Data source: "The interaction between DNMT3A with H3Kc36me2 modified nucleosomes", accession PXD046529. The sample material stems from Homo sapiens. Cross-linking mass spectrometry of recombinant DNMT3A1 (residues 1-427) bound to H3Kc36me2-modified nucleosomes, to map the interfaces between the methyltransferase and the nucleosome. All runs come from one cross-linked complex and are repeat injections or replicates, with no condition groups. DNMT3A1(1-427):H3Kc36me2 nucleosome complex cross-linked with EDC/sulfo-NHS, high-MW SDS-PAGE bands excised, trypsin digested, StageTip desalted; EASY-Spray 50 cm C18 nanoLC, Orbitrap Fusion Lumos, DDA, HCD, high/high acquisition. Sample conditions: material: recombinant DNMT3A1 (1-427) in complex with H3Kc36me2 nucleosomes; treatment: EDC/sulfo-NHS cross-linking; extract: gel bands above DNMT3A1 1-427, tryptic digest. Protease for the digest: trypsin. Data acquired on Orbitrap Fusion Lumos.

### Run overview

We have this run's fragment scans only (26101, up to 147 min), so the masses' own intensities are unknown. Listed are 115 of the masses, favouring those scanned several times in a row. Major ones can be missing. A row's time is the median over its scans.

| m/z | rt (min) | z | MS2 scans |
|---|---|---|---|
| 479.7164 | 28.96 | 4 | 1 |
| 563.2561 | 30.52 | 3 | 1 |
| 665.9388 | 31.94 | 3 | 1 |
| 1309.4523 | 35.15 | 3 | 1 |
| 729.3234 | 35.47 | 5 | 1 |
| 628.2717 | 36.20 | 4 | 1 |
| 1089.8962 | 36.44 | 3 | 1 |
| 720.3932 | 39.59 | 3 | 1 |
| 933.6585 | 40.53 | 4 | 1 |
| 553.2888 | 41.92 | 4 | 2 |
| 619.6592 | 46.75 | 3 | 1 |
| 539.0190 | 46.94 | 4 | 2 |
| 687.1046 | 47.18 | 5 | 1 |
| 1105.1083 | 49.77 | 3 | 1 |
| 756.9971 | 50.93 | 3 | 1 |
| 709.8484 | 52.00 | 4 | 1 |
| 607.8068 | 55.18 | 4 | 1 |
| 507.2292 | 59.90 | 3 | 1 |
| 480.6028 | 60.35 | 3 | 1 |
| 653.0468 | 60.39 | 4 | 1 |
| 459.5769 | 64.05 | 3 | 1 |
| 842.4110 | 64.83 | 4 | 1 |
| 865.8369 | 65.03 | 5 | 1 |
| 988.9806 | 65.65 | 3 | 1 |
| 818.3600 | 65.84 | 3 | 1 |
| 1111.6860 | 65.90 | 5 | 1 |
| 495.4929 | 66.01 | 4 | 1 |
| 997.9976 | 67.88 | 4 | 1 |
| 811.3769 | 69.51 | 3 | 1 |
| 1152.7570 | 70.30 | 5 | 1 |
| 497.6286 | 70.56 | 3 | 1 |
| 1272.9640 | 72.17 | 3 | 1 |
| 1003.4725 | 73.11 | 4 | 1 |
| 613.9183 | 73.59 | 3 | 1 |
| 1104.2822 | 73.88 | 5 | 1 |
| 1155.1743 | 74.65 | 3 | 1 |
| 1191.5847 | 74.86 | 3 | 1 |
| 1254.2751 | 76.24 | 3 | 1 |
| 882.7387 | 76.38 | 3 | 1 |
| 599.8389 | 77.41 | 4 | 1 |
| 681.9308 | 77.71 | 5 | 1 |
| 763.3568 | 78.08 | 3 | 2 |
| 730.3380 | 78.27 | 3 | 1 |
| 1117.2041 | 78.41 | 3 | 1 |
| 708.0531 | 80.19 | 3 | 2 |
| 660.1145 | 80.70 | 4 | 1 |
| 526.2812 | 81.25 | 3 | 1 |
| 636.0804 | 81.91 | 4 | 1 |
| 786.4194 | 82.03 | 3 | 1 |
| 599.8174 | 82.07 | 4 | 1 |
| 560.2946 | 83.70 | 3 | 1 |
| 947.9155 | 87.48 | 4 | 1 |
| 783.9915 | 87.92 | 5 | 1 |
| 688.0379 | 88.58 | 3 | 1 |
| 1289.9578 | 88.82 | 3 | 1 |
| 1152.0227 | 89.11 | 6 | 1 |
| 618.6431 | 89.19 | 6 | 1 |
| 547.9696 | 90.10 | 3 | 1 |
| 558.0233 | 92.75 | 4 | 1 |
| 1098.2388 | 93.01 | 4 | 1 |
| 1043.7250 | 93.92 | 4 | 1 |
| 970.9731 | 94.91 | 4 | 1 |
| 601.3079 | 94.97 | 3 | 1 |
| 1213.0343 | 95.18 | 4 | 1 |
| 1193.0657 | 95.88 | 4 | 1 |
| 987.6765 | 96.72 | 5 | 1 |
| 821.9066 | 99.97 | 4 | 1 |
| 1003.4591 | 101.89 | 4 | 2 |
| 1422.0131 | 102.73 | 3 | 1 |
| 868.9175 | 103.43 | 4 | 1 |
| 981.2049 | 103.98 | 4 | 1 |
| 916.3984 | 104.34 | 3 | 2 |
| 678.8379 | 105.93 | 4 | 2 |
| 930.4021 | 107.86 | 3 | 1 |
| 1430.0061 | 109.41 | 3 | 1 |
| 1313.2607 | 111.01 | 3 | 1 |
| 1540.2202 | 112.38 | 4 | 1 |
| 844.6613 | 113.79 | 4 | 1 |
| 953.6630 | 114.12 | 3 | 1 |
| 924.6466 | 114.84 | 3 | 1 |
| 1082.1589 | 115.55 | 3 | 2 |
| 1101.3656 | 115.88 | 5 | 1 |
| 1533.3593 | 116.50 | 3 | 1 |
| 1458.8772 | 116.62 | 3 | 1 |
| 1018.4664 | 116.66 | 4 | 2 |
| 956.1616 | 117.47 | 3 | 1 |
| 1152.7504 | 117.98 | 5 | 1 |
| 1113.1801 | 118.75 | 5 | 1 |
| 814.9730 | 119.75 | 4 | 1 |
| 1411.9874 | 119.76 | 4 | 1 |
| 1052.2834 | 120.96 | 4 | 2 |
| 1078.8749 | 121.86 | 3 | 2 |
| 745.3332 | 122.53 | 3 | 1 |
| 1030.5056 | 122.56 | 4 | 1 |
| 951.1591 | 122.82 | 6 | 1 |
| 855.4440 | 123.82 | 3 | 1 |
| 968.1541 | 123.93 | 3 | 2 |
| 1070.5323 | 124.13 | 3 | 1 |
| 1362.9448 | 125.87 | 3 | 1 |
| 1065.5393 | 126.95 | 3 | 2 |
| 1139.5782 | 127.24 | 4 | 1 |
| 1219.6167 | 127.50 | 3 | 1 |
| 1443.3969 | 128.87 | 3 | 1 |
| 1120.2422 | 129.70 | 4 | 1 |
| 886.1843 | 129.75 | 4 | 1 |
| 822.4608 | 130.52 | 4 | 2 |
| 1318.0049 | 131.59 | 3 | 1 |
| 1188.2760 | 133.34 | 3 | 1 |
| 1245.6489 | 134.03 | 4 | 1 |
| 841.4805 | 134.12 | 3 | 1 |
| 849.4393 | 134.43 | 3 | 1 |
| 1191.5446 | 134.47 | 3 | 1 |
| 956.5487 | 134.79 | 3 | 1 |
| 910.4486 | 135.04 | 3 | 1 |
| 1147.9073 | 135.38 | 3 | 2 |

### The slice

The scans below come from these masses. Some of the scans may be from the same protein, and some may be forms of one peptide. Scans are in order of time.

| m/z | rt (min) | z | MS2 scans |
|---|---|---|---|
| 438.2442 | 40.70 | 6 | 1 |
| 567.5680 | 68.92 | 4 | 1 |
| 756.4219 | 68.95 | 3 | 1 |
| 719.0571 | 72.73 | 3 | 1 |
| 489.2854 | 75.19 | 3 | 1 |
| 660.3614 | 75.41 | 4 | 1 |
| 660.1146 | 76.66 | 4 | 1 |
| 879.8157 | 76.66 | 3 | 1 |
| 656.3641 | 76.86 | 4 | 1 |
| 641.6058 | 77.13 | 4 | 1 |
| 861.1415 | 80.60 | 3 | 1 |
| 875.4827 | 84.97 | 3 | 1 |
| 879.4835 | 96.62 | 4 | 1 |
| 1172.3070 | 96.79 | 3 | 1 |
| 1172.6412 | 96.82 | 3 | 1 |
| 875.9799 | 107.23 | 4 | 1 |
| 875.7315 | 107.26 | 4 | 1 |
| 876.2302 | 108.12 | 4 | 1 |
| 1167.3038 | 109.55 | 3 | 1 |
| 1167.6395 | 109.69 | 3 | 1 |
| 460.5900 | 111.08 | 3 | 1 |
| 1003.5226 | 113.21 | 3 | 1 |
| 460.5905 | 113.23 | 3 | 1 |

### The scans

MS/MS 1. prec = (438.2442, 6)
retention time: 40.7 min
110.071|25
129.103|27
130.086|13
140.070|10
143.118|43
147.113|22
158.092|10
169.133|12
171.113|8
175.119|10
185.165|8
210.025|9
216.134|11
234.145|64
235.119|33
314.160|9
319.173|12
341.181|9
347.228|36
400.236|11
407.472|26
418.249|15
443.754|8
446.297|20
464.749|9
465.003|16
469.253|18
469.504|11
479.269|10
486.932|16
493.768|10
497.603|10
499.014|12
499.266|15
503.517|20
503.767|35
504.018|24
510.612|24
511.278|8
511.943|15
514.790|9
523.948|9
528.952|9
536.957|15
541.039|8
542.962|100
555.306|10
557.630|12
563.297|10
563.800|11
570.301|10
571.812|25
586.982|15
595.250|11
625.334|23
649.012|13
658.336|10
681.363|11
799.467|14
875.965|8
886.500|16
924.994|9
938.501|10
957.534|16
Putative peptide: GQPSK[+42.0106]PFVGVLSAGINAASPNKELAK picked at isotope +2, tentative, 55%; or [+42.0106]-GQPSKPFVGVLSAGINAASPNKELAK picked at isotope +2, speculative, 35%
The fragments leave the site open.
Peak labels (top candidate): 129.103 is y1-H2O, 130.086 is y1-NH3, 143.118 is imm K(ac), 147.113 is y1, 158.092 is a2, 319.173 is b6++, 400.236 is y7++, 443.754 is y8++, 479.269 is y9++, 511.278 is b10-H2O++, 514.790 is y10++, 563.297 is y11-NH3++, 563.800 is y11-NH3++ M+1, 571.812 is y11++, 799.467 is y7, 886.500 is y8, 957.534 is y9

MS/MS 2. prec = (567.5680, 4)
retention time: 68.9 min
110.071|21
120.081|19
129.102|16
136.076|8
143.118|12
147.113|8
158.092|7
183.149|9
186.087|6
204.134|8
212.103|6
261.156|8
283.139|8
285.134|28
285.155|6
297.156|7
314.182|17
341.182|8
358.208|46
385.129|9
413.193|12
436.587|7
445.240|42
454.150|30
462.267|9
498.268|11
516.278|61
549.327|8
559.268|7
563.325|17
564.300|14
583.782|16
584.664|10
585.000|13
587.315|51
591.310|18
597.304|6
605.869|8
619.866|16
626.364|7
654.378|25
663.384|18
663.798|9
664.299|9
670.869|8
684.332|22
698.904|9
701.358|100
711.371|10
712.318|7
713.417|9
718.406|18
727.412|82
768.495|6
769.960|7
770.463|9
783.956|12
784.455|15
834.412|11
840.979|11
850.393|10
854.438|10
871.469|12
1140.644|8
Putative peptide: KGQPSKPFVGVLSAGINAASPNK, firm, 99%
Peak labels: 120.081 is imm F, 129.102 is y1-H2O, 147.113 is y1, 158.092 is internal-GQ-CO, 186.087 is internal-GQ, 212.103 is internal-PN, 261.156 is y2, 283.139 is internal-GQP, 285.155 is y6-H2O++, 297.156 is b3-NH3, 314.182 is b3, 341.182 is y3-NH3, 358.208 is y3, 445.240 is y4, 498.268 is b5, 516.278 is y5, 563.325 is b11++, 584.664 is b18+++, 585.000 is b18+++ M+1, 587.315 is y6, 619.866 is b12++, 626.364 is b6, 654.378 is b13-H2O++, 663.384 is b13++, 684.332 is y7-NH3, 698.904 is b14++, 701.358 is y7, 718.406 is b15-H2O++, 727.412 is b15++, 783.956 is b16++, 784.455 is b16++ M+1, 840.979 is b17++, 854.438 is y9-NH3, 871.469 is y9

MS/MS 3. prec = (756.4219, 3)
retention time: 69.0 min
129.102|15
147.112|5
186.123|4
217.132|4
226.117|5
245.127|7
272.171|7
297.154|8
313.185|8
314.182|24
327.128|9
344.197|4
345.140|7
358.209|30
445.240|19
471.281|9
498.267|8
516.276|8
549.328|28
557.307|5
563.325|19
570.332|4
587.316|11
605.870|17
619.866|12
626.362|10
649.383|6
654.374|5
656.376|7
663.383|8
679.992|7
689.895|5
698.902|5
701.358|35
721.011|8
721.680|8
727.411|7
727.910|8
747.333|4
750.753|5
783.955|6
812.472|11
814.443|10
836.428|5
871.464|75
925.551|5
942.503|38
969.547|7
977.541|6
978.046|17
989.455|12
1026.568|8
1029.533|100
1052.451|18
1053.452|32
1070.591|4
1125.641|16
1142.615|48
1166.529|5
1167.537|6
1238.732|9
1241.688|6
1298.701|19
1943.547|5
Same neutral mass as scan 2, at another charge and at about the same time. The peaks in common include that scan's b16++, y1, y3, y4, y5, y6, y7 and y9.
Putative peptide: KGQPSKPFVGVLSAGINAASPNK, firm, 99%
Peak labels: 129.102 is y1-H2O, 147.112 is y1, 186.123 is b2, 217.132 is internal-PF-CO, 226.117 is internal-QP, 245.127 is internal-PF, 297.154 is b3-NH3, 313.185 is internal-PSK, 314.182 is b3, 344.197 is internal-PFV, 358.209 is y3, 445.240 is y4, 498.267 is b5, 516.276 is y5, 557.307 is internal-PSKPF, 563.325 is b11++, 587.316 is y6, 619.866 is b12++, 626.362 is b6, 654.374 is b13-H2O++, 656.376 is internal-PSKPFV, 663.383 is b13++, 689.895 is b14-H2O++, 698.902 is b14++, 701.358 is y7, 727.411 is b15++, 727.910 is b15++ M+1, 750.753 is precursor-NH3+++, 783.955 is b16++, 814.443 is y8, 871.464 is y9, 942.503 is y10, 969.547 is b9, 977.541 is y20++, 1026.568 is b10, 1029.533 is y11, 1125.641 is b11, 1142.615 is y12, 1238.732 is b12, 1241.688 is y13, 1298.701 is y14

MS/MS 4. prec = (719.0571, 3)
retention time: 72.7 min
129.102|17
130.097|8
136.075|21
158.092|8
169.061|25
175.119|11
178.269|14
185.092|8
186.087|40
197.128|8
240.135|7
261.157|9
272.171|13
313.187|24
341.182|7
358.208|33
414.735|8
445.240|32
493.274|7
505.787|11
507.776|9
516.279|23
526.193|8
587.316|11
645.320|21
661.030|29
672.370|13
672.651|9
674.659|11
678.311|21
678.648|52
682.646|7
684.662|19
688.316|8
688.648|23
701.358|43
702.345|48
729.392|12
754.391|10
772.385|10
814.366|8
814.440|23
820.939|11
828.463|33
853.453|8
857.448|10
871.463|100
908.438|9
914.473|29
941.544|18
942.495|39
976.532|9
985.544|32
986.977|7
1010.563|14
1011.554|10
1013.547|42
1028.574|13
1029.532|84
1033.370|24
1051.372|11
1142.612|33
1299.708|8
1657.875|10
Putative peptide: GQPSKP[+15.9949]FVGVLSAGINAASPNK, tentative, 45%; or GQP[+15.9949]SKPFVGVLSAGINAASPNK, speculative, 25%
The fragments leave the site open.
Peak labels (top candidate): 129.102 is y1-H2O, 158.092 is a2, 169.061 is b2-NH3, 185.092 is internal-PS, 186.087 is b2, 261.157 is y2, 313.187 is internal-PSK, 341.182 is y3-NH3, 358.208 is y3, 445.240 is y4, 516.279 is y5, 587.316 is y6, 672.370 is internal-PSKP[+15.9949]FV, 701.358 is y7, 814.440 is y8, 820.939 is y17-NH3++, 853.453 is y9-H2O, 857.448 is b8, 871.463 is y9, 914.473 is b9, 942.495 is y10, 976.532 is y20-H2O++, 985.544 is y20++, 1013.547 is b10, 1029.532 is y11, 1142.612 is y12, 1657.875 is y17

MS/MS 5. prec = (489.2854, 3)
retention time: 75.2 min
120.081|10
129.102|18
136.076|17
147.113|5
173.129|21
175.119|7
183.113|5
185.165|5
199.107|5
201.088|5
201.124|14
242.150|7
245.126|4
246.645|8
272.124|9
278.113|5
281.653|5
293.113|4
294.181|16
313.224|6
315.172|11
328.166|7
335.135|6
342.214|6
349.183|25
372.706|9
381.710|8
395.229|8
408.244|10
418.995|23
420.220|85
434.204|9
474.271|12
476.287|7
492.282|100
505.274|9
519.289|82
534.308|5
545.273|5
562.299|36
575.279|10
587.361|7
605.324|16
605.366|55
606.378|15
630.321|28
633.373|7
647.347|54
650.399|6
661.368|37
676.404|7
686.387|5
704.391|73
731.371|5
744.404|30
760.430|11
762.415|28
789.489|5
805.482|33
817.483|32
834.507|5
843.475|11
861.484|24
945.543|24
Putative peptide: KVNYGVTVLPTFK, firm, 99%
Peak labels: 120.081 is imm F, 129.102 is y1-H2O, 136.076 is imm Y, 147.113 is y1, 173.129 is internal-VT-CO, 183.113 is internal-VT-H2O, 199.107 is internal-PT, 201.124 is internal-VT, 246.645 is y4++, 278.113 is internal-NY, 281.653 is b5++, 294.181 is y2, 335.135 is internal-NYG, 342.214 is b3, 372.706 is b7-H2O++, 381.710 is b7++, 395.229 is y3, 434.204 is internal-VNYG, 474.271 is y4-H2O, 492.282 is y4, 505.274 is b4, 534.308 is a5, 545.273 is b5-NH3, 562.299 is b5, 587.361 is y5-H2O, 605.366 is y5, 633.373 is a6, 661.368 is b6, 744.404 is b7-H2O, 762.415 is b7, 805.482 is y7, 843.475 is b8-H2O, 861.484 is b8

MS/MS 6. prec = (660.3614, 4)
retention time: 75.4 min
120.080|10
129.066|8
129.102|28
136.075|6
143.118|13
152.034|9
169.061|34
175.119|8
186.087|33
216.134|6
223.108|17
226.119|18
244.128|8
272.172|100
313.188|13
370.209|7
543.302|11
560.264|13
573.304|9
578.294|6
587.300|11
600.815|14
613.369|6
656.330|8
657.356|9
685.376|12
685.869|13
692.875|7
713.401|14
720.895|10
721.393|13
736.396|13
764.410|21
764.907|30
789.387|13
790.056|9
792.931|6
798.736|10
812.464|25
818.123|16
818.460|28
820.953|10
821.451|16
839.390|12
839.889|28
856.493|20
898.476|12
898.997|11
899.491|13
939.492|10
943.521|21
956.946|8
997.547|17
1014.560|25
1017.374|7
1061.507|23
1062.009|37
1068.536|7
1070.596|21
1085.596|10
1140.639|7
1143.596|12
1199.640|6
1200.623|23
Putative peptide: GQPSKPFVGVLSAGINAASPNK[+58.0055]ELAK, speculative, 35%
Peak labels: 120.080 is imm F, 129.102 is y1-H2O, 169.061 is b2-NH3, 186.087 is b2, 216.134 is y5+++, 313.188 is internal-PSK, 370.209 is internal-INAA, 578.294 is b6-NH3, 600.815 is y11++, 613.369 is internal-PFVGVL, 657.356 is y12++, 685.869 is y13++, 721.393 is y14++, 764.907 is y15++, 818.460 is y24+++, 821.451 is y16++, 898.476 is b9, 899.491 is y18++, 997.547 is b10, 1200.623 is y11

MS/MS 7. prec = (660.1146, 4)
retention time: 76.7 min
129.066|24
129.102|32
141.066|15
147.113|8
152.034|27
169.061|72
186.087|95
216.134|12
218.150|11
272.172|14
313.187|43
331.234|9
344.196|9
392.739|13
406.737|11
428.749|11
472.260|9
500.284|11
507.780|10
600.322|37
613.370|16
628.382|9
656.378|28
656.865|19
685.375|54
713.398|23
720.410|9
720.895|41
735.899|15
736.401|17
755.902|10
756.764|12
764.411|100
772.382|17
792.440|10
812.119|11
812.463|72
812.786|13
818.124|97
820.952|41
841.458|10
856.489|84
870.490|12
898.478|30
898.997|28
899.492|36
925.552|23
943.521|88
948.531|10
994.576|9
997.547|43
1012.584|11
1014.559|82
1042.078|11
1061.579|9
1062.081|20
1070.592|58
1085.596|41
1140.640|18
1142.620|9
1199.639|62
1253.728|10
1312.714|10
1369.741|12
Putative peptide: GQPSKPFVGVLSAGINAASPNK[+57.0215]ELAK, tentative, 55%; or GQPSKPFVGVLSAGINAASPNKE[+57.0215]LAK, speculative, 20%
The fragments leave the site open.
Peak labels (top candidate): 129.066 is internal-AG, 129.102 is y1-H2O, 147.113 is y1, 169.061 is b2-NH3, 186.087 is b2, 216.134 is internal-SK, 218.150 is y2, 313.187 is internal-PSK, 331.234 is y3, 344.196 is internal-PFV, 428.749 is y7++, 472.260 is y8++, 500.284 is internal-PFVGV, 507.780 is y9++, 600.322 is y11++, 613.370 is internal-PFVGVL, 656.378 is internal-PSKPFV, 656.865 is y12++, 685.375 is y13++, 720.895 is y14++, 755.902 is y15-NH3++, 756.764 is y22+++, 764.411 is y15++, 818.124 is y24+++, 820.952 is y16++, 841.458 is b8, 856.489 is y7, 870.490 is y17++, 898.478 is b9, 898.997 is y18++, 899.492 is y18++ M+1, 943.521 is y8, 948.531 is y19++, 997.547 is b10, 1014.559 is y9, 1061.579 is y21-H2O++, 1062.081 is y21-NH3++, 1070.592 is y21++, 1085.596 is y10, 1199.639 is y11, 1312.714 is y12, 1369.741 is y13

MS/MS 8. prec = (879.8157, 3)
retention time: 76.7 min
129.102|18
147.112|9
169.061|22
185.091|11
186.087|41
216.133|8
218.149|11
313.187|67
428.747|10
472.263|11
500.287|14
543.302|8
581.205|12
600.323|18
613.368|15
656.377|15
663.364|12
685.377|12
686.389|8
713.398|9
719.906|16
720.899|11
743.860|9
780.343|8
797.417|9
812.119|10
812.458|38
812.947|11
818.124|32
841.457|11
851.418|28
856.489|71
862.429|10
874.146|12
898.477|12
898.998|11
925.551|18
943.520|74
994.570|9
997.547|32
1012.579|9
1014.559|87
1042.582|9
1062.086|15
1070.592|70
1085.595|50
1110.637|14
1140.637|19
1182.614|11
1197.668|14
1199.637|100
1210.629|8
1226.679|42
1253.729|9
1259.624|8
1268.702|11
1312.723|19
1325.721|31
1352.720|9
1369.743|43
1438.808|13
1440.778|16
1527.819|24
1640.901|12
Putative peptide: GQPSKPFVGVLSAGINAASPNK[+57.0215]ELAK, tentative, 55%; or GQPSKPFVGVLSAGINAASPNKE[+57.0215]LAK, speculative, 20%
The fragments leave the site open.
Peak labels (top candidate): 129.102 is y1-H2O, 147.112 is y1, 169.061 is b2-NH3, 185.091 is internal-PS, 186.087 is b2, 216.133 is internal-SK, 218.149 is y2, 313.187 is internal-PSK, 428.747 is y7++, 472.263 is y8++, 500.287 is internal-PFVGV, 543.302 is y10++, 600.323 is y11++, 613.368 is internal-PFVGVL, 656.377 is internal-PSKPFV, 663.364 is b14++, 685.377 is y13++, 719.906 is b15++, 720.899 is y14++, 818.124 is y24+++, 841.457 is b8, 856.489 is y7, 874.146 is precursor-NH3+++, 898.477 is b9, 898.998 is y18++, 943.520 is y8, 997.547 is b10, 1014.559 is y9, 1062.086 is y21-NH3++, 1070.592 is y21++, 1085.595 is y10, 1110.637 is b11, 1182.614 is y11-NH3, 1197.668 is b12, 1199.637 is y11, 1226.679 is y24++, 1268.702 is b13, 1312.723 is y12, 1325.721 is b14, 1352.720 is y13-NH3, 1369.743 is y13, 1438.808 is b15, 1440.778 is y14, 1527.819 is y15, 1640.901 is y16

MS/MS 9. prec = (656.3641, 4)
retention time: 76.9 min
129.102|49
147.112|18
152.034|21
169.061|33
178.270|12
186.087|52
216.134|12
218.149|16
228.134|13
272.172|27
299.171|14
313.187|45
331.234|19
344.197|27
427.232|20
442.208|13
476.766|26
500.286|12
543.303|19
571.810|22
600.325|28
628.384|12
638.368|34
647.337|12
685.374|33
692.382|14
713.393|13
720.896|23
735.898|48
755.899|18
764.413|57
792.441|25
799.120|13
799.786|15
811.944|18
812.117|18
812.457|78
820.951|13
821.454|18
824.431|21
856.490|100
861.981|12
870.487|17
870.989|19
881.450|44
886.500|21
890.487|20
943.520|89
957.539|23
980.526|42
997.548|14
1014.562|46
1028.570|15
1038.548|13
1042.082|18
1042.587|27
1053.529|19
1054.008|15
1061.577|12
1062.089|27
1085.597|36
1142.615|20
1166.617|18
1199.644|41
Putative peptide: GQPSK[+42.0106]PFVGVLSAGINAASPNKELAK, good, 90%
Peak labels: 129.102 is y1-H2O, 147.112 is y1, 169.061 is b2-NH3, 186.087 is b2, 218.149 is y2, 299.171 is internal-INA, 331.234 is y3, 344.197 is internal-PFV, 427.232 is internal-SPNK, 500.286 is internal-PFVGV, 571.810 is y11++, 692.382 is y14++, 735.898 is y15++, 792.441 is y16++, 861.981 is y18-NH3++, 870.487 is y18++, 870.989 is y18++ M+1, 886.500 is y8, 957.539 is y9, 1028.570 is y10, 1042.082 is y21++, 1042.587 is y21++ M+1, 1142.615 is y11

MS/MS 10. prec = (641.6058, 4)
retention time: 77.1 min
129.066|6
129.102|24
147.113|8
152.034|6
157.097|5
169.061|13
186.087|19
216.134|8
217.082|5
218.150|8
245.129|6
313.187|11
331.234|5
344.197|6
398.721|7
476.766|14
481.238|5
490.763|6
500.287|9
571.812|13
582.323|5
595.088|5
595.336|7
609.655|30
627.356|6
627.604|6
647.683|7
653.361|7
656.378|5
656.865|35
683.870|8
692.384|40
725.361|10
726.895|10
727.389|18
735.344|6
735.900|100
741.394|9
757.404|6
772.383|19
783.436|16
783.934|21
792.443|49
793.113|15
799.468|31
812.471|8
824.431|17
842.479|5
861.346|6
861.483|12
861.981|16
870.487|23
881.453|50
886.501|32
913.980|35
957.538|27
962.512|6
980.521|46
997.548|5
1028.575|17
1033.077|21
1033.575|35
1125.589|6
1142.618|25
Against scan 9, the neutral mass is about 59.03 Da lighter. Shared peaks include that scan's y9, y10, y11, y11++, y14++, y15++, y16++ and y18++.
Putative peptide: GQ[-17.0265]PSKPFVGVLSAGINAASPNKELAK, tentative, 60%
Peak labels: 129.066 is internal-AG, 129.102 is y1-H2O, 147.113 is y1, 152.034 is b2-NH3, 157.097 is internal-VG, 169.061 is b2, 186.087 is internal-NA, 216.134 is internal-SK, 218.150 is y2, 245.129 is internal-PF, 313.187 is internal-PSK, 331.234 is y3, 344.197 is internal-PFV, 481.238 is b5, 490.763 is b10++, 500.287 is internal-PFVGV, 571.812 is y11++, 582.323 is internal-PNKEL, 653.361 is internal-PNKELA, 656.378 is internal-PSKPFV, 656.865 is y13++, 683.870 is y14-NH3++, 692.384 is y14++, 725.361 is b7, 726.895 is y15-H2O++, 727.389 is y15-NH3++, 735.900 is y15++, 783.436 is y16-H2O++, 783.934 is y16-NH3++, 792.443 is y16++, 799.468 is y7, 824.431 is b8, 861.483 is y18-H2O++, 861.981 is y18-NH3++, 870.487 is y18++, 881.453 is b9, 886.501 is y8, 957.538 is y9, 962.512 is b10-H2O, 980.521 is b10, 1028.575 is y10, 1033.077 is y21-H2O++, 1033.575 is y21-NH3++, 1125.589 is y11-NH3, 1142.618 is y11

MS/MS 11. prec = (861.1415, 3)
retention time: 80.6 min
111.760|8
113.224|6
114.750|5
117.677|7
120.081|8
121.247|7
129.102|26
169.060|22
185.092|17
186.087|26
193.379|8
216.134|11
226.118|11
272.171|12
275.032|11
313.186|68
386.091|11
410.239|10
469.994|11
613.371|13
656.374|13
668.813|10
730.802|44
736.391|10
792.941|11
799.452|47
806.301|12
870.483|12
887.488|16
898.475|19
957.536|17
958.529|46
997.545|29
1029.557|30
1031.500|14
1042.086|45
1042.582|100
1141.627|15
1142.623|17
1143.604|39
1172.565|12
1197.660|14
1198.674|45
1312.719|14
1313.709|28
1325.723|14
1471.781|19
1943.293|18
Putative peptide: GQPSKPFVGVLSAGINAASPN[+0.9840]KELAK, fair, 80%
Peak labels: 120.081 is imm F, 129.102 is y1-H2O, 169.060 is b2-NH3, 185.092 is internal-PS, 186.087 is b2, 216.134 is internal-SK, 226.118 is internal-QP, 313.186 is internal-PSK, 410.239 is internal-PSKP, 613.371 is internal-PFVGVL, 656.374 is internal-PSKPFV, 736.391 is y15++, 792.941 is y16++, 799.452 is y24+++, 870.483 is a9, 887.488 is y8, 898.475 is b9, 958.529 is y9, 997.545 is b10, 1029.557 is y10, 1042.582 is y21++, 1141.627 is y23-NH3++, 1143.604 is y11, 1197.660 is b12, 1198.674 is y24++, 1313.709 is y13, 1325.723 is b14, 1471.781 is y15

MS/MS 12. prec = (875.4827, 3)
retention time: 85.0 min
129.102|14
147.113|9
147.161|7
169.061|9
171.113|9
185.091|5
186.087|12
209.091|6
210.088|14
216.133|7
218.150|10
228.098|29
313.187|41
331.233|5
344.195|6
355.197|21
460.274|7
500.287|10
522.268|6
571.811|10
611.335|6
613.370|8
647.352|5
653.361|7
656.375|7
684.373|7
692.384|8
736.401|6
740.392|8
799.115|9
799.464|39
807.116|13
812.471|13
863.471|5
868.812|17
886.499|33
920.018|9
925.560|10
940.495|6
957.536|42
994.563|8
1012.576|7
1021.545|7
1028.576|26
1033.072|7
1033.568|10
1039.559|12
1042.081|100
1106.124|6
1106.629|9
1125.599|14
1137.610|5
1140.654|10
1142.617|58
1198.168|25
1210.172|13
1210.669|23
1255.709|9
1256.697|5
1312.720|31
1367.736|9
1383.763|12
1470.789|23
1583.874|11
Putative peptide: [+42.0106]-GQPSKPFVGVLSAGINAASPNKELAK picked at isotope +2, good, 95%
Peak labels: 129.102 is y1-H2O, 147.113 is y1, 171.113 is internal-GI, 185.091 is internal-PS, 186.087 is internal-NA, 210.088 is b2-H2O, 216.133 is internal-SK, 218.150 is y2, 228.098 is b2, 313.187 is internal-PSK, 331.233 is y3, 344.195 is internal-PFV, 460.274 is y4, 500.287 is internal-PFVGV, 522.268 is b5-H2O, 571.811 is y11++, 611.335 is b12-H2O++, 613.370 is internal-PFVGVL, 647.352 is b13-NH3++, 653.361 is internal-PNKELA, 656.375 is internal-PSKPFV, 684.373 is b14++, 692.384 is y14++, 799.115 is y24+++, 799.464 is y7, 868.812 is precursor-H2O+++, 886.499 is y8, 920.018 is y19++, 940.495 is b9, 957.536 is y9, 1021.545 is b10-H2O, 1028.576 is y10, 1033.072 is y21-H2O++, 1033.568 is y21-NH3++, 1039.559 is b10, 1042.081 is y21++, 1106.124 is y22++, 1106.629 is y22++ M+1, 1125.599 is y11-NH3, 1137.610 is b23-H2O++, 1140.654 is y23-H2O++, 1142.617 is y11, 1198.168 is y24++, 1255.709 is y12, 1312.720 is y13, 1367.736 is b14, 1383.763 is y14, 1470.789 is y15, 1583.874 is y16

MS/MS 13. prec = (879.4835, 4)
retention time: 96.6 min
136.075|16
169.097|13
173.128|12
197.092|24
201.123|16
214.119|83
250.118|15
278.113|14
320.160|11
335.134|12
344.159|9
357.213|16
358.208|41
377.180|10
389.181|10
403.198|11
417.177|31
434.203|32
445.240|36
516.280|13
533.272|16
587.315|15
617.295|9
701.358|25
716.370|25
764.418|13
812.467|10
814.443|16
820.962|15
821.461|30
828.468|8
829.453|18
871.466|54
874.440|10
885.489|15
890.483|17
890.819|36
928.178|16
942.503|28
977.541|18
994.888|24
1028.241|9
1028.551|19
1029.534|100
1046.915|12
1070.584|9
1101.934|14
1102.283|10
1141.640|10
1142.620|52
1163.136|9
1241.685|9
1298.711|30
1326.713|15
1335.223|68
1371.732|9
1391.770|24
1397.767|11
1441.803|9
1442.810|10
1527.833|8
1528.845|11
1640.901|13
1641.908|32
Relative to scan 3, the neutral mass is about 1247.66 Da heavier. Shared peaks include scan 3's y8, y9, y10, y11, y12, y13, y14 and y20++.
Putative peptide: VNYGVTVLPTFK[+57.0215]GQPSKPFVGVLSAGINAASPNK, fair, 65%
Peak labels: 136.075 is imm Y, 173.128 is internal-VT-CO, 197.092 is b2-NH3, 201.123 is internal-VT, 214.119 is b2, 250.118 is internal-NY-CO, 278.113 is internal-NY, 320.160 is internal-YGV, 335.134 is internal-NYG, 344.159 is internal-NAAS, 357.213 is internal-GVTV, 358.208 is y3, 377.180 is b3, 417.177 is b4-NH3, 434.203 is b4, 445.240 is y4, 516.280 is y5, 533.272 is b5, 587.315 is y6, 617.295 is b6-NH3, 701.358 is y7, 716.370 is b7-NH3, 764.418 is y16-NH3++, 814.443 is y8, 821.461 is y17++, 828.468 is b8-H2O, 829.453 is b23+++, 871.466 is y9, 885.489 is y18++, 890.483 is y26+++, 890.819 is y26+++ M+1, 928.178 is y27+++, 942.503 is y10, 977.541 is y20++, 994.888 is y29+++, 1029.534 is y11, 1046.915 is y31+++, 1142.620 is y12, 1241.685 is y13, 1298.711 is y14, 1326.713 is y26-NH3++, 1335.223 is y26++, 1391.770 is y27++, 1397.767 is y15, 1527.833 is y16-NH3, 1528.845 is y16-NH3 M+1, 1640.901 is b15-H2O, 1641.908 is y17

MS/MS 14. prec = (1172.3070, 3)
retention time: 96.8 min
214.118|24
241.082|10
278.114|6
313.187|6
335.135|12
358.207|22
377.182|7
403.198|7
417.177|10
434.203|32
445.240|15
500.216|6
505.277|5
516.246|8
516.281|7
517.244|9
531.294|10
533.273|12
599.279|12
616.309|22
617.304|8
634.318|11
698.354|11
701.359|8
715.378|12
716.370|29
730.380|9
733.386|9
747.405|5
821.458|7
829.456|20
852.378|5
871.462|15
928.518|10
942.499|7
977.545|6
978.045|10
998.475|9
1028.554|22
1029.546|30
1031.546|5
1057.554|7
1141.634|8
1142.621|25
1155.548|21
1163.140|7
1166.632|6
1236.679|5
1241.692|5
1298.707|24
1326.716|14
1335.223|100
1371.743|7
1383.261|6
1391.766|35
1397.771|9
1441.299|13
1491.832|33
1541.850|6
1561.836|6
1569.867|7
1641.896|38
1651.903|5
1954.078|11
Relative to scan 3, the neutral mass is about 1247.66 Da heavier. Recurring here: that scan's y5, y7, y9, y10, y12, y13, y14 and y20++. Shifted by that mass: scan 3's b3 to 1561.836 (b14 here).
Putative peptide: VNYGVTVLPTFK[+57.0215]GQPSKPFVGVLSAGINAASPNK, fair, 65%
Peak labels: 214.118 is b2, 278.114 is internal-NY, 313.187 is internal-PSK, 335.135 is internal-NYG, 358.207 is y3, 377.182 is b3, 417.177 is b4-NH3, 434.203 is b4, 445.240 is y4, 505.277 is a5, 516.246 is b5-NH3, 516.281 is y5, 531.294 is internal-PTFK[+57.0215], 533.273 is b5, 616.309 is b6-H2O, 634.318 is b6, 701.359 is y7, 715.378 is b7-H2O, 716.370 is internal-PTFK[+57.0215]GQ, 733.386 is b7, 821.458 is y17++, 871.462 is y9, 928.518 is b17-H2O++, 942.499 is y10, 977.545 is y20++, 978.045 is y20++ M+1, 1142.621 is y12, 1166.632 is precursor-NH3+++, 1241.692 is y13, 1298.707 is y14, 1326.716 is y26-NH3++, 1335.223 is y26++, 1383.261 is y27-NH3++, 1391.766 is y27++, 1397.771 is y15, 1441.299 is y28++, 1491.832 is y29++, 1561.836 is b14, 1569.867 is y31++, 1641.896 is y17, 1954.078 is y20

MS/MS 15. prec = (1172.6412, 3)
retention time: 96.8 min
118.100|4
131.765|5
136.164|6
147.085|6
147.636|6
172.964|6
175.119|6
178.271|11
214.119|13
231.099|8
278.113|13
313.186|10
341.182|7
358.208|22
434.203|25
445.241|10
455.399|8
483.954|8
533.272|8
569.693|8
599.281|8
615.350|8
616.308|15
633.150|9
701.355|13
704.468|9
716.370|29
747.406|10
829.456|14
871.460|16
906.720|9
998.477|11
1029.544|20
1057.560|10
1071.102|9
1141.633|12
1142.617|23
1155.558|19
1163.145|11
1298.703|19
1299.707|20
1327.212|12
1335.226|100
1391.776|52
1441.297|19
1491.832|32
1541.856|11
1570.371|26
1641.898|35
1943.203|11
Putative peptide: VNYGVTVLPTFKGQPSK[+58.0055]PFVGVLSAGINAASPNK, speculative, 20%; or VNYGVTVLPTFK[+58.0055]GQPSKPFVGVLSAGINAASPNK, speculative, 20%
The fragments leave the site open.
Peak labels (top candidate): 214.119 is b2, 278.113 is internal-NY, 341.182 is y3-NH3, 358.208 is y3, 434.203 is b4, 445.241 is y4, 533.272 is b5, 616.308 is b6-H2O, 701.355 is y7, 716.370 is b7-NH3, 829.456 is b8-NH3, 871.460 is y9, 1029.544 is y11, 1142.617 is y12, 1163.145 is y23++, 1298.703 is y14, 1299.707 is y14 M+1, 1327.212 is y26-NH3++, 1491.832 is b29-H2O++, 1541.856 is y30++, 1570.371 is y31++, 1641.898 is y17

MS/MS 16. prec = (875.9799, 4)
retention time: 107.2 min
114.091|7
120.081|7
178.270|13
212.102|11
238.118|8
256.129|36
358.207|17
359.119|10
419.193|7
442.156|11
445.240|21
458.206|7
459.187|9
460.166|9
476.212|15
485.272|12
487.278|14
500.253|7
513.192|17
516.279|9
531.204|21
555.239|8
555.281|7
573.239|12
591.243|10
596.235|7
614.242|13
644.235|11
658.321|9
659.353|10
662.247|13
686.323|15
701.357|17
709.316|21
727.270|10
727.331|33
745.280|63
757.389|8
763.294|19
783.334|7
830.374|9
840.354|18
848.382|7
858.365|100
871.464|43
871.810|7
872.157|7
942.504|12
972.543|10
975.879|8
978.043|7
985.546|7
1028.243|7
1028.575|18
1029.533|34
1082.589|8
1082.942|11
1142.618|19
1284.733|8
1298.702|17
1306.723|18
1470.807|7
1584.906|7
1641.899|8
Putative peptide: [+42.0106]-VNYGVTVLPTFKGQPSKPFVGVLSAGINAASPNK picked at isotope +1, good, 90%
Peak labels: 114.091 is a1, 120.081 is imm F, 238.118 is b2-H2O, 256.129 is b2, 358.207 is y3, 419.193 is b3, 445.240 is y4, 458.206 is b4-H2O, 459.187 is b4-NH3, 476.212 is b4, 516.279 is y5, 658.321 is b6-H2O, 659.353 is internal-PTFKGQ, 701.357 is y7, 757.389 is b7-H2O, 871.464 is y9, 942.504 is y10, 975.879 is y29+++, 985.546 is b9, 1029.533 is y11, 1142.618 is y12, 1298.702 is y14, 1306.723 is y26++, 1641.899 is y17

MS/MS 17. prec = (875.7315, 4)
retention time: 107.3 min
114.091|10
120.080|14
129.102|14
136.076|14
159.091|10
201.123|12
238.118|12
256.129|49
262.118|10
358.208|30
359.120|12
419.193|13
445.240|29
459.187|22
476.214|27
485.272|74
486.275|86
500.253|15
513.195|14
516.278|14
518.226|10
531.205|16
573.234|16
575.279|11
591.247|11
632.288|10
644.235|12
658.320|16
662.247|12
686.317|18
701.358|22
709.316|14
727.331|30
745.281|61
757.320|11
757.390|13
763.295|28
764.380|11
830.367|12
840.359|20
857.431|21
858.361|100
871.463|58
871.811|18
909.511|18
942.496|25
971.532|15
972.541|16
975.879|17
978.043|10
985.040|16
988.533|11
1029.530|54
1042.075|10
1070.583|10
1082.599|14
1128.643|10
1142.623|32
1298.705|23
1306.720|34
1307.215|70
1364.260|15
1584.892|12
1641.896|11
Putative peptide: [+42.0106]-VNYGVTVLPTFKGQPSKPFVGVLSAGINAASPNK, tentative, 40%
Peak labels: 114.091 is a1, 120.080 is imm F, 129.102 is y1-H2O, 136.076 is imm Y, 238.118 is b2-H2O, 256.129 is b2, 358.208 is y3, 419.193 is b3, 445.240 is y4, 459.187 is b4-NH3, 476.214 is b4, 516.278 is y5, 575.279 is b5, 658.320 is b6-H2O, 701.358 is y7, 757.390 is b7-H2O, 871.463 is y9, 942.496 is y10, 975.879 is y29+++, 1029.530 is y11, 1142.623 is y12, 1298.705 is y14, 1306.720 is y26++, 1307.215 is y26++ M+1, 1641.896 is y17

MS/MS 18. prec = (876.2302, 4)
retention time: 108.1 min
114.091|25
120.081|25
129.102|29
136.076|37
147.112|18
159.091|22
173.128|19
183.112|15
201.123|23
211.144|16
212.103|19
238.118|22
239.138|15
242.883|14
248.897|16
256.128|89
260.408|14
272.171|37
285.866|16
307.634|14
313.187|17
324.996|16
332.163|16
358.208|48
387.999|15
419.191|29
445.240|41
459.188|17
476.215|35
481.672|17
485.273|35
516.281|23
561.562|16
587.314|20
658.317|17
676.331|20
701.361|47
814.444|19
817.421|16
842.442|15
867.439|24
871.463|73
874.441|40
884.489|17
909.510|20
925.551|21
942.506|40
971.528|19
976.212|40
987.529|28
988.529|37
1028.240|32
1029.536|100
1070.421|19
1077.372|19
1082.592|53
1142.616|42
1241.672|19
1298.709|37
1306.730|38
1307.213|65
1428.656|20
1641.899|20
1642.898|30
Putative peptide: [+42.0106]-VNYGVTVLPTFKGQPSKPFVGVLSAGINAASPNK picked at isotope +2, firm, 99%
Peak labels: 114.091 is a1, 120.081 is imm F, 129.102 is y1-H2O, 136.076 is imm Y, 147.112 is y1, 173.128 is internal-VT-CO, 183.112 is internal-VT-H2O, 201.123 is internal-VT, 211.144 is internal-LP, 212.103 is internal-PN, 238.118 is b2-H2O, 256.128 is b2, 313.187 is internal-PSK, 358.208 is y3, 419.191 is b3, 445.240 is y4, 459.188 is b4-NH3, 476.215 is b4, 516.281 is y5, 587.314 is y6, 658.317 is b6-H2O, 676.331 is b6, 701.361 is y7, 814.444 is y8, 871.463 is y9, 942.506 is y10, 1029.536 is y11, 1142.616 is y12, 1241.672 is y13, 1298.709 is y14, 1306.730 is y26++, 1641.899 is y17, 1642.898 is y17 M+1

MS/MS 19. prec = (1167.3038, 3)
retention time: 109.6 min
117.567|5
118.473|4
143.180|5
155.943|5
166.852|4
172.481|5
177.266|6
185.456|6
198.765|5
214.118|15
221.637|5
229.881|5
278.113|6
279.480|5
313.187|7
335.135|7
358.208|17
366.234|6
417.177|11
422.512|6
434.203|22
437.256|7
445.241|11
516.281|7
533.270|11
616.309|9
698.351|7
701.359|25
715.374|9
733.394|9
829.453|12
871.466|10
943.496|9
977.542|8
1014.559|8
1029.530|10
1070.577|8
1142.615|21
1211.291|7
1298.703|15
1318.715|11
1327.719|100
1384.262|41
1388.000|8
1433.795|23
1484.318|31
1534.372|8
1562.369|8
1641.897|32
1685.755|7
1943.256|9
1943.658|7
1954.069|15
Against scan 3, the neutral mass is about 1232.65 Da heavier. The peaks in common include scan 3's y4, y5, y7, y9, y11, y12, y14 and y20++.
Putative peptide: VNYGVTVLPTFK[+42.0106]GQPSKPFVGVLSAGINAASPNK, fair, 80%
Peak labels: 214.118 is b2, 278.113 is internal-NY, 313.187 is internal-PSK, 335.135 is internal-NYG, 358.208 is y3, 417.177 is b4-NH3, 434.203 is b4, 445.241 is y4, 516.281 is y5, 533.270 is b5, 616.309 is b6-H2O, 701.359 is y7, 715.374 is b7-H2O, 733.394 is b7, 829.453 is b8-NH3, 871.466 is y9, 977.542 is y20++, 1029.530 is y11, 1142.615 is y12, 1298.703 is y14, 1318.715 is y26-H2O++, 1327.719 is y26++, 1384.262 is y27++, 1433.795 is y28++, 1484.318 is y29++, 1562.369 is y31++, 1641.897 is y17, 1954.069 is y20

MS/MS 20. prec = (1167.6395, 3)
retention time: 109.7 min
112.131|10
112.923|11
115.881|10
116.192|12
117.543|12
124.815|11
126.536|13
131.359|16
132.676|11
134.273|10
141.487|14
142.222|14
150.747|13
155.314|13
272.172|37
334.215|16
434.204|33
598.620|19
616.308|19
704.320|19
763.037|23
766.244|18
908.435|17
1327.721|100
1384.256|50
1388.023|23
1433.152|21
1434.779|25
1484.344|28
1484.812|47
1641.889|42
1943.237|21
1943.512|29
Putative peptide: VNYGVTVLPTFKGQPSKPFVGVLSAGINAASPNK[+42.0106] picked at isotope +1, speculative, 35%; or VNYGVTVLPTFKGQPSK[+42.0106]PFVGVLSAGINAASPNK picked at isotope +1, speculative, 15%; or VNYGVTVLPTFK[+42.0106]GQPSKPFVGVLSAGINAASPNK picked at isotope +1, speculative, 10%
The fragments leave the site open.
Peak labels (top candidate): 434.204 is b4, 616.308 is b6-H2O, 1327.721 is y26++, 1384.256 is y27++, 1484.344 is y29++

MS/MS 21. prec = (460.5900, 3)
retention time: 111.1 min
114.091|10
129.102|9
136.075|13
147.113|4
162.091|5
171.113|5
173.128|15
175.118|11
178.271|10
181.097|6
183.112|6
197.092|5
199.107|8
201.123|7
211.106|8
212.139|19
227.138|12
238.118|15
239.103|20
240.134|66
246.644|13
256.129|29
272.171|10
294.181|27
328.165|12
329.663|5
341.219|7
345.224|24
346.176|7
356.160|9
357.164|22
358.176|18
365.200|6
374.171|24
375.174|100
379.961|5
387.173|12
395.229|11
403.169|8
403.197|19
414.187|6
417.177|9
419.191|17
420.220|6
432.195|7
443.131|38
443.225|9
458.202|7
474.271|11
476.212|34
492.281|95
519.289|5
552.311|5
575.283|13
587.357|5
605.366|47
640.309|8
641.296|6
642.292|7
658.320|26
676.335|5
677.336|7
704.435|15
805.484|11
Relative to scan 5, this peptide measures about 86.09 Da lighter. Shared peaks include scan 5's y1, y2, y3, y4, y4++, y5 and y7. Shifted by that mass: that scan's b3 to 256.129 (b2 here), b4 to 419.191 (b3 here), b5 to 476.212 (b4 here), b6 to 575.283 (b5 here), b7 to 676.335 (b6 here).
Putative peptide: [+42.0106]-VNYGVTVLPTFK, good, 85%
Peak labels: 114.091 is a1, 129.102 is y1-H2O, 136.075 is imm Y, 147.113 is y1, 171.113 is internal-PT-CO, 173.128 is internal-VT-CO, 181.097 is internal-PT-H2O, 183.112 is internal-VT-H2O, 199.107 is internal-PT, 201.123 is internal-VT, 238.118 is b2-H2O, 239.103 is b2-NH3, 246.644 is y4++, 256.129 is b2, 294.181 is y2, 328.165 is internal-PTF-H2O, 346.176 is internal-PTF, 395.229 is y3, 419.191 is b3, 458.202 is b4-H2O, 474.271 is y4-H2O, 476.212 is b4, 492.281 is y4, 575.283 is b5, 587.357 is y5-H2O, 605.366 is y5, 658.320 is b6-H2O, 676.335 is b6, 704.435 is y6, 805.484 is y7

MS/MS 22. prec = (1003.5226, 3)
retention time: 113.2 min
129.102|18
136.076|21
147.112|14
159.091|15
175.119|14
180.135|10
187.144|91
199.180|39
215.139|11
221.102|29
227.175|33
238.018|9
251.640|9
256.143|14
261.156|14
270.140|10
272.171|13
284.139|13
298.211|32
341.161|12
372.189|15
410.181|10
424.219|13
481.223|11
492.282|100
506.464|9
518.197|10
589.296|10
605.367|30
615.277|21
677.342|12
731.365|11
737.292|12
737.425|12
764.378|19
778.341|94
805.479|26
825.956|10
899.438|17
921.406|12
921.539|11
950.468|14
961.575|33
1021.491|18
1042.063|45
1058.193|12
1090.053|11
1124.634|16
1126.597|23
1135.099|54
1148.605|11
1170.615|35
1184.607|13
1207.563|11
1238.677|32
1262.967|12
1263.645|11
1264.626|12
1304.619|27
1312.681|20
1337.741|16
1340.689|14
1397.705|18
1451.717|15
Relative to scan 5, the neutral mass is about 1542.71 Da heavier. The peaks in common include that scan's y1, y4, y5 and y7.
Putative peptide: TINGPWAWSNIDTSKVNYGVTVLPTFK, firm, 99%
Peak labels: 129.102 is y1-H2O, 136.076 is imm Y, 147.112 is y1, 159.091 is imm W, 187.144 is a2, 215.139 is b2, 256.143 is internal-PW-CO, 284.139 is internal-PW, 341.161 is internal-GPW, 492.282 is y4, 605.367 is y5, 805.479 is y7, 961.575 is y9, 1042.063 is y19++, 1124.634 is y10, 1126.597 is y20-NH3++, 1135.099 is y20++, 1170.615 is y21++, 1238.677 is y11, 1263.645 is y22++, 1337.741 is y12, 1340.689 is y24++, 1397.705 is y25++

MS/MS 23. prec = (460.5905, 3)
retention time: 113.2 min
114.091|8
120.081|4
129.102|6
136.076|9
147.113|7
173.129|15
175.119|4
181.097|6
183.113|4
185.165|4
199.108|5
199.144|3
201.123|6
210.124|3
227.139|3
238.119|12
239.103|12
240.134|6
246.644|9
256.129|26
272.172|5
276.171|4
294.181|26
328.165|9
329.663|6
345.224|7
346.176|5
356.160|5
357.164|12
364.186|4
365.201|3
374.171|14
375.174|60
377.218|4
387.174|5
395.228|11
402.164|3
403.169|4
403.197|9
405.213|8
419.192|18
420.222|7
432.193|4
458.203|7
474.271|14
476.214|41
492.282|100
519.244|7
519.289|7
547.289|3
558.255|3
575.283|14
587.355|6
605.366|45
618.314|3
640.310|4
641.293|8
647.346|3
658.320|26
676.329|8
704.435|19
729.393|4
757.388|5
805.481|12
The same precursor as scan 21, but 2 min later. The peaks in common include that scan's y1, y2, y3, y4, y4++, y5, y6 and y7.
Putative peptide: [+42.0106]-VNYGVTVLPTFK, good, 90%
Peak labels: 114.091 is a1, 120.081 is imm F, 129.102 is y1-H2O, 136.076 is imm Y, 147.113 is y1, 173.129 is internal-VT-CO, 181.097 is internal-PT-H2O, 183.113 is internal-VT-H2O, 199.108 is internal-PT, 201.123 is internal-VT, 238.119 is b2-H2O, 239.103 is b2-NH3, 246.644 is y4++, 256.129 is b2, 276.171 is y2-H2O, 294.181 is y2, 328.165 is internal-PTF-H2O, 346.176 is internal-PTF, 377.218 is y3-H2O, 395.228 is y3, 402.164 is b3-NH3, 419.192 is b3, 458.203 is b4-H2O, 474.271 is y4-H2O, 476.214 is b4, 492.282 is y4, 547.289 is a5, 558.255 is b5-NH3, 575.283 is b5, 587.355 is y5-H2O, 605.366 is y5, 658.320 is b6-H2O, 676.329 is b6, 704.435 is y6, 757.388 is b7-H2O, 805.481 is y7

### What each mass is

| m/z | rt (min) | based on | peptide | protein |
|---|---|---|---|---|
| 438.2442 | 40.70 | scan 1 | GQPSK[+42.0106]PFVGVLSAGINAASPNKELAK picked at isotope +2 (site uncertain) | malE |
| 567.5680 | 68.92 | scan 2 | KGQPSKPFVGVLSAGINAASPNK | malE |
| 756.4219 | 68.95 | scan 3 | KGQPSKPFVGVLSAGINAASPNK | malE |
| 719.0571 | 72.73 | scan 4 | GQPSKP[+15.9949]FVGVLSAGINAASPNK (only a guess) | malE, if the peptide is right |
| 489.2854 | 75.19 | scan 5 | KVNYGVTVLPTFK | malE |
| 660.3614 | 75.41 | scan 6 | GQPSKPFVGVLSAGINAASPNK[+58.0055]ELAK (only a guess) | malE, if the peptide is right |
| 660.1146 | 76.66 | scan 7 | GQPSKPFVGVLSAGINAASPNK[+57.0215]ELAK (uncertain) | malE, if the peptide is right |
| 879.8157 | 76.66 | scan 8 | GQPSKPFVGVLSAGINAASPNK[+57.0215]ELAK (uncertain) | malE, if the peptide is right |
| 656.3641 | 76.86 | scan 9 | GQPSK[+42.0106]PFVGVLSAGINAASPNKELAK | malE |
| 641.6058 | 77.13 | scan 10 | GQ[-17.0265]PSKPFVGVLSAGINAASPNKELAK (uncertain) | malE, if the peptide is right |
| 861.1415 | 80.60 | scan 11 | GQPSKPFVGVLSAGINAASPN[+0.9840]KELAK (uncertain) | malE, if the peptide is right |
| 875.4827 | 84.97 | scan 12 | [+42.0106]-GQPSKPFVGVLSAGINAASPNKELAK picked at isotope +2 | malE |
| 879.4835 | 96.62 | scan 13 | VNYGVTVLPTFK[+57.0215]GQPSKPFVGVLSAGINAASPNK (uncertain) | malE, if the peptide is right |
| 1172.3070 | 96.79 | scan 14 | VNYGVTVLPTFK[+57.0215]GQPSKPFVGVLSAGINAASPNK (uncertain) | malE, if the peptide is right |
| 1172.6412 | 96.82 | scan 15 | VNYGVTVLPTFKGQPSK[+58.0055]PFVGVLSAGINAASPNK (only a guess) | malE, if the peptide is right |
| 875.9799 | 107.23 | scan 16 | [+42.0106]-VNYGVTVLPTFKGQPSKPFVGVLSAGINAASPNK picked at isotope +1 | malE |
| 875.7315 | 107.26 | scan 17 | [+42.0106]-VNYGVTVLPTFKGQPSKPFVGVLSAGINAASPNK (only a guess) | malE, if the peptide is right |
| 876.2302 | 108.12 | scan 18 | [+42.0106]-VNYGVTVLPTFKGQPSKPFVGVLSAGINAASPNK picked at isotope +2 | malE |
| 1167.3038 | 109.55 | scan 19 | VNYGVTVLPTFK[+42.0106]GQPSKPFVGVLSAGINAASPNK (uncertain) | malE, if the peptide is right |
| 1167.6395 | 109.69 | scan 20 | VNYGVTVLPTFKGQPSKPFVGVLSAGINAASPNK[+42.0106] picked at isotope +1 (only a guess) | malE, if the peptide is right |
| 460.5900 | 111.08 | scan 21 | [+42.0106]-VNYGVTVLPTFK | malE |
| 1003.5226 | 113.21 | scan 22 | TINGPWAWSNIDTSKVNYGVTVLPTFK | malE |
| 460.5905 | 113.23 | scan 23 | [+42.0106]-VNYGVTVLPTFK | malE |

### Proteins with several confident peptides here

- Scans 1, 2, 3, 5, 9, 12, 16, 18, 21, 22 and 23: 6 peptides of Maltose/maltodextrin-binding periplasmic protein (malE, P0AEX9, Escherichia coli). These scans cover residues 251-303 of its 396 residues. Scans 4, 6, 7, 8, 10, 11, 13, 14, 15, 17, 19 and 20 may belong here too.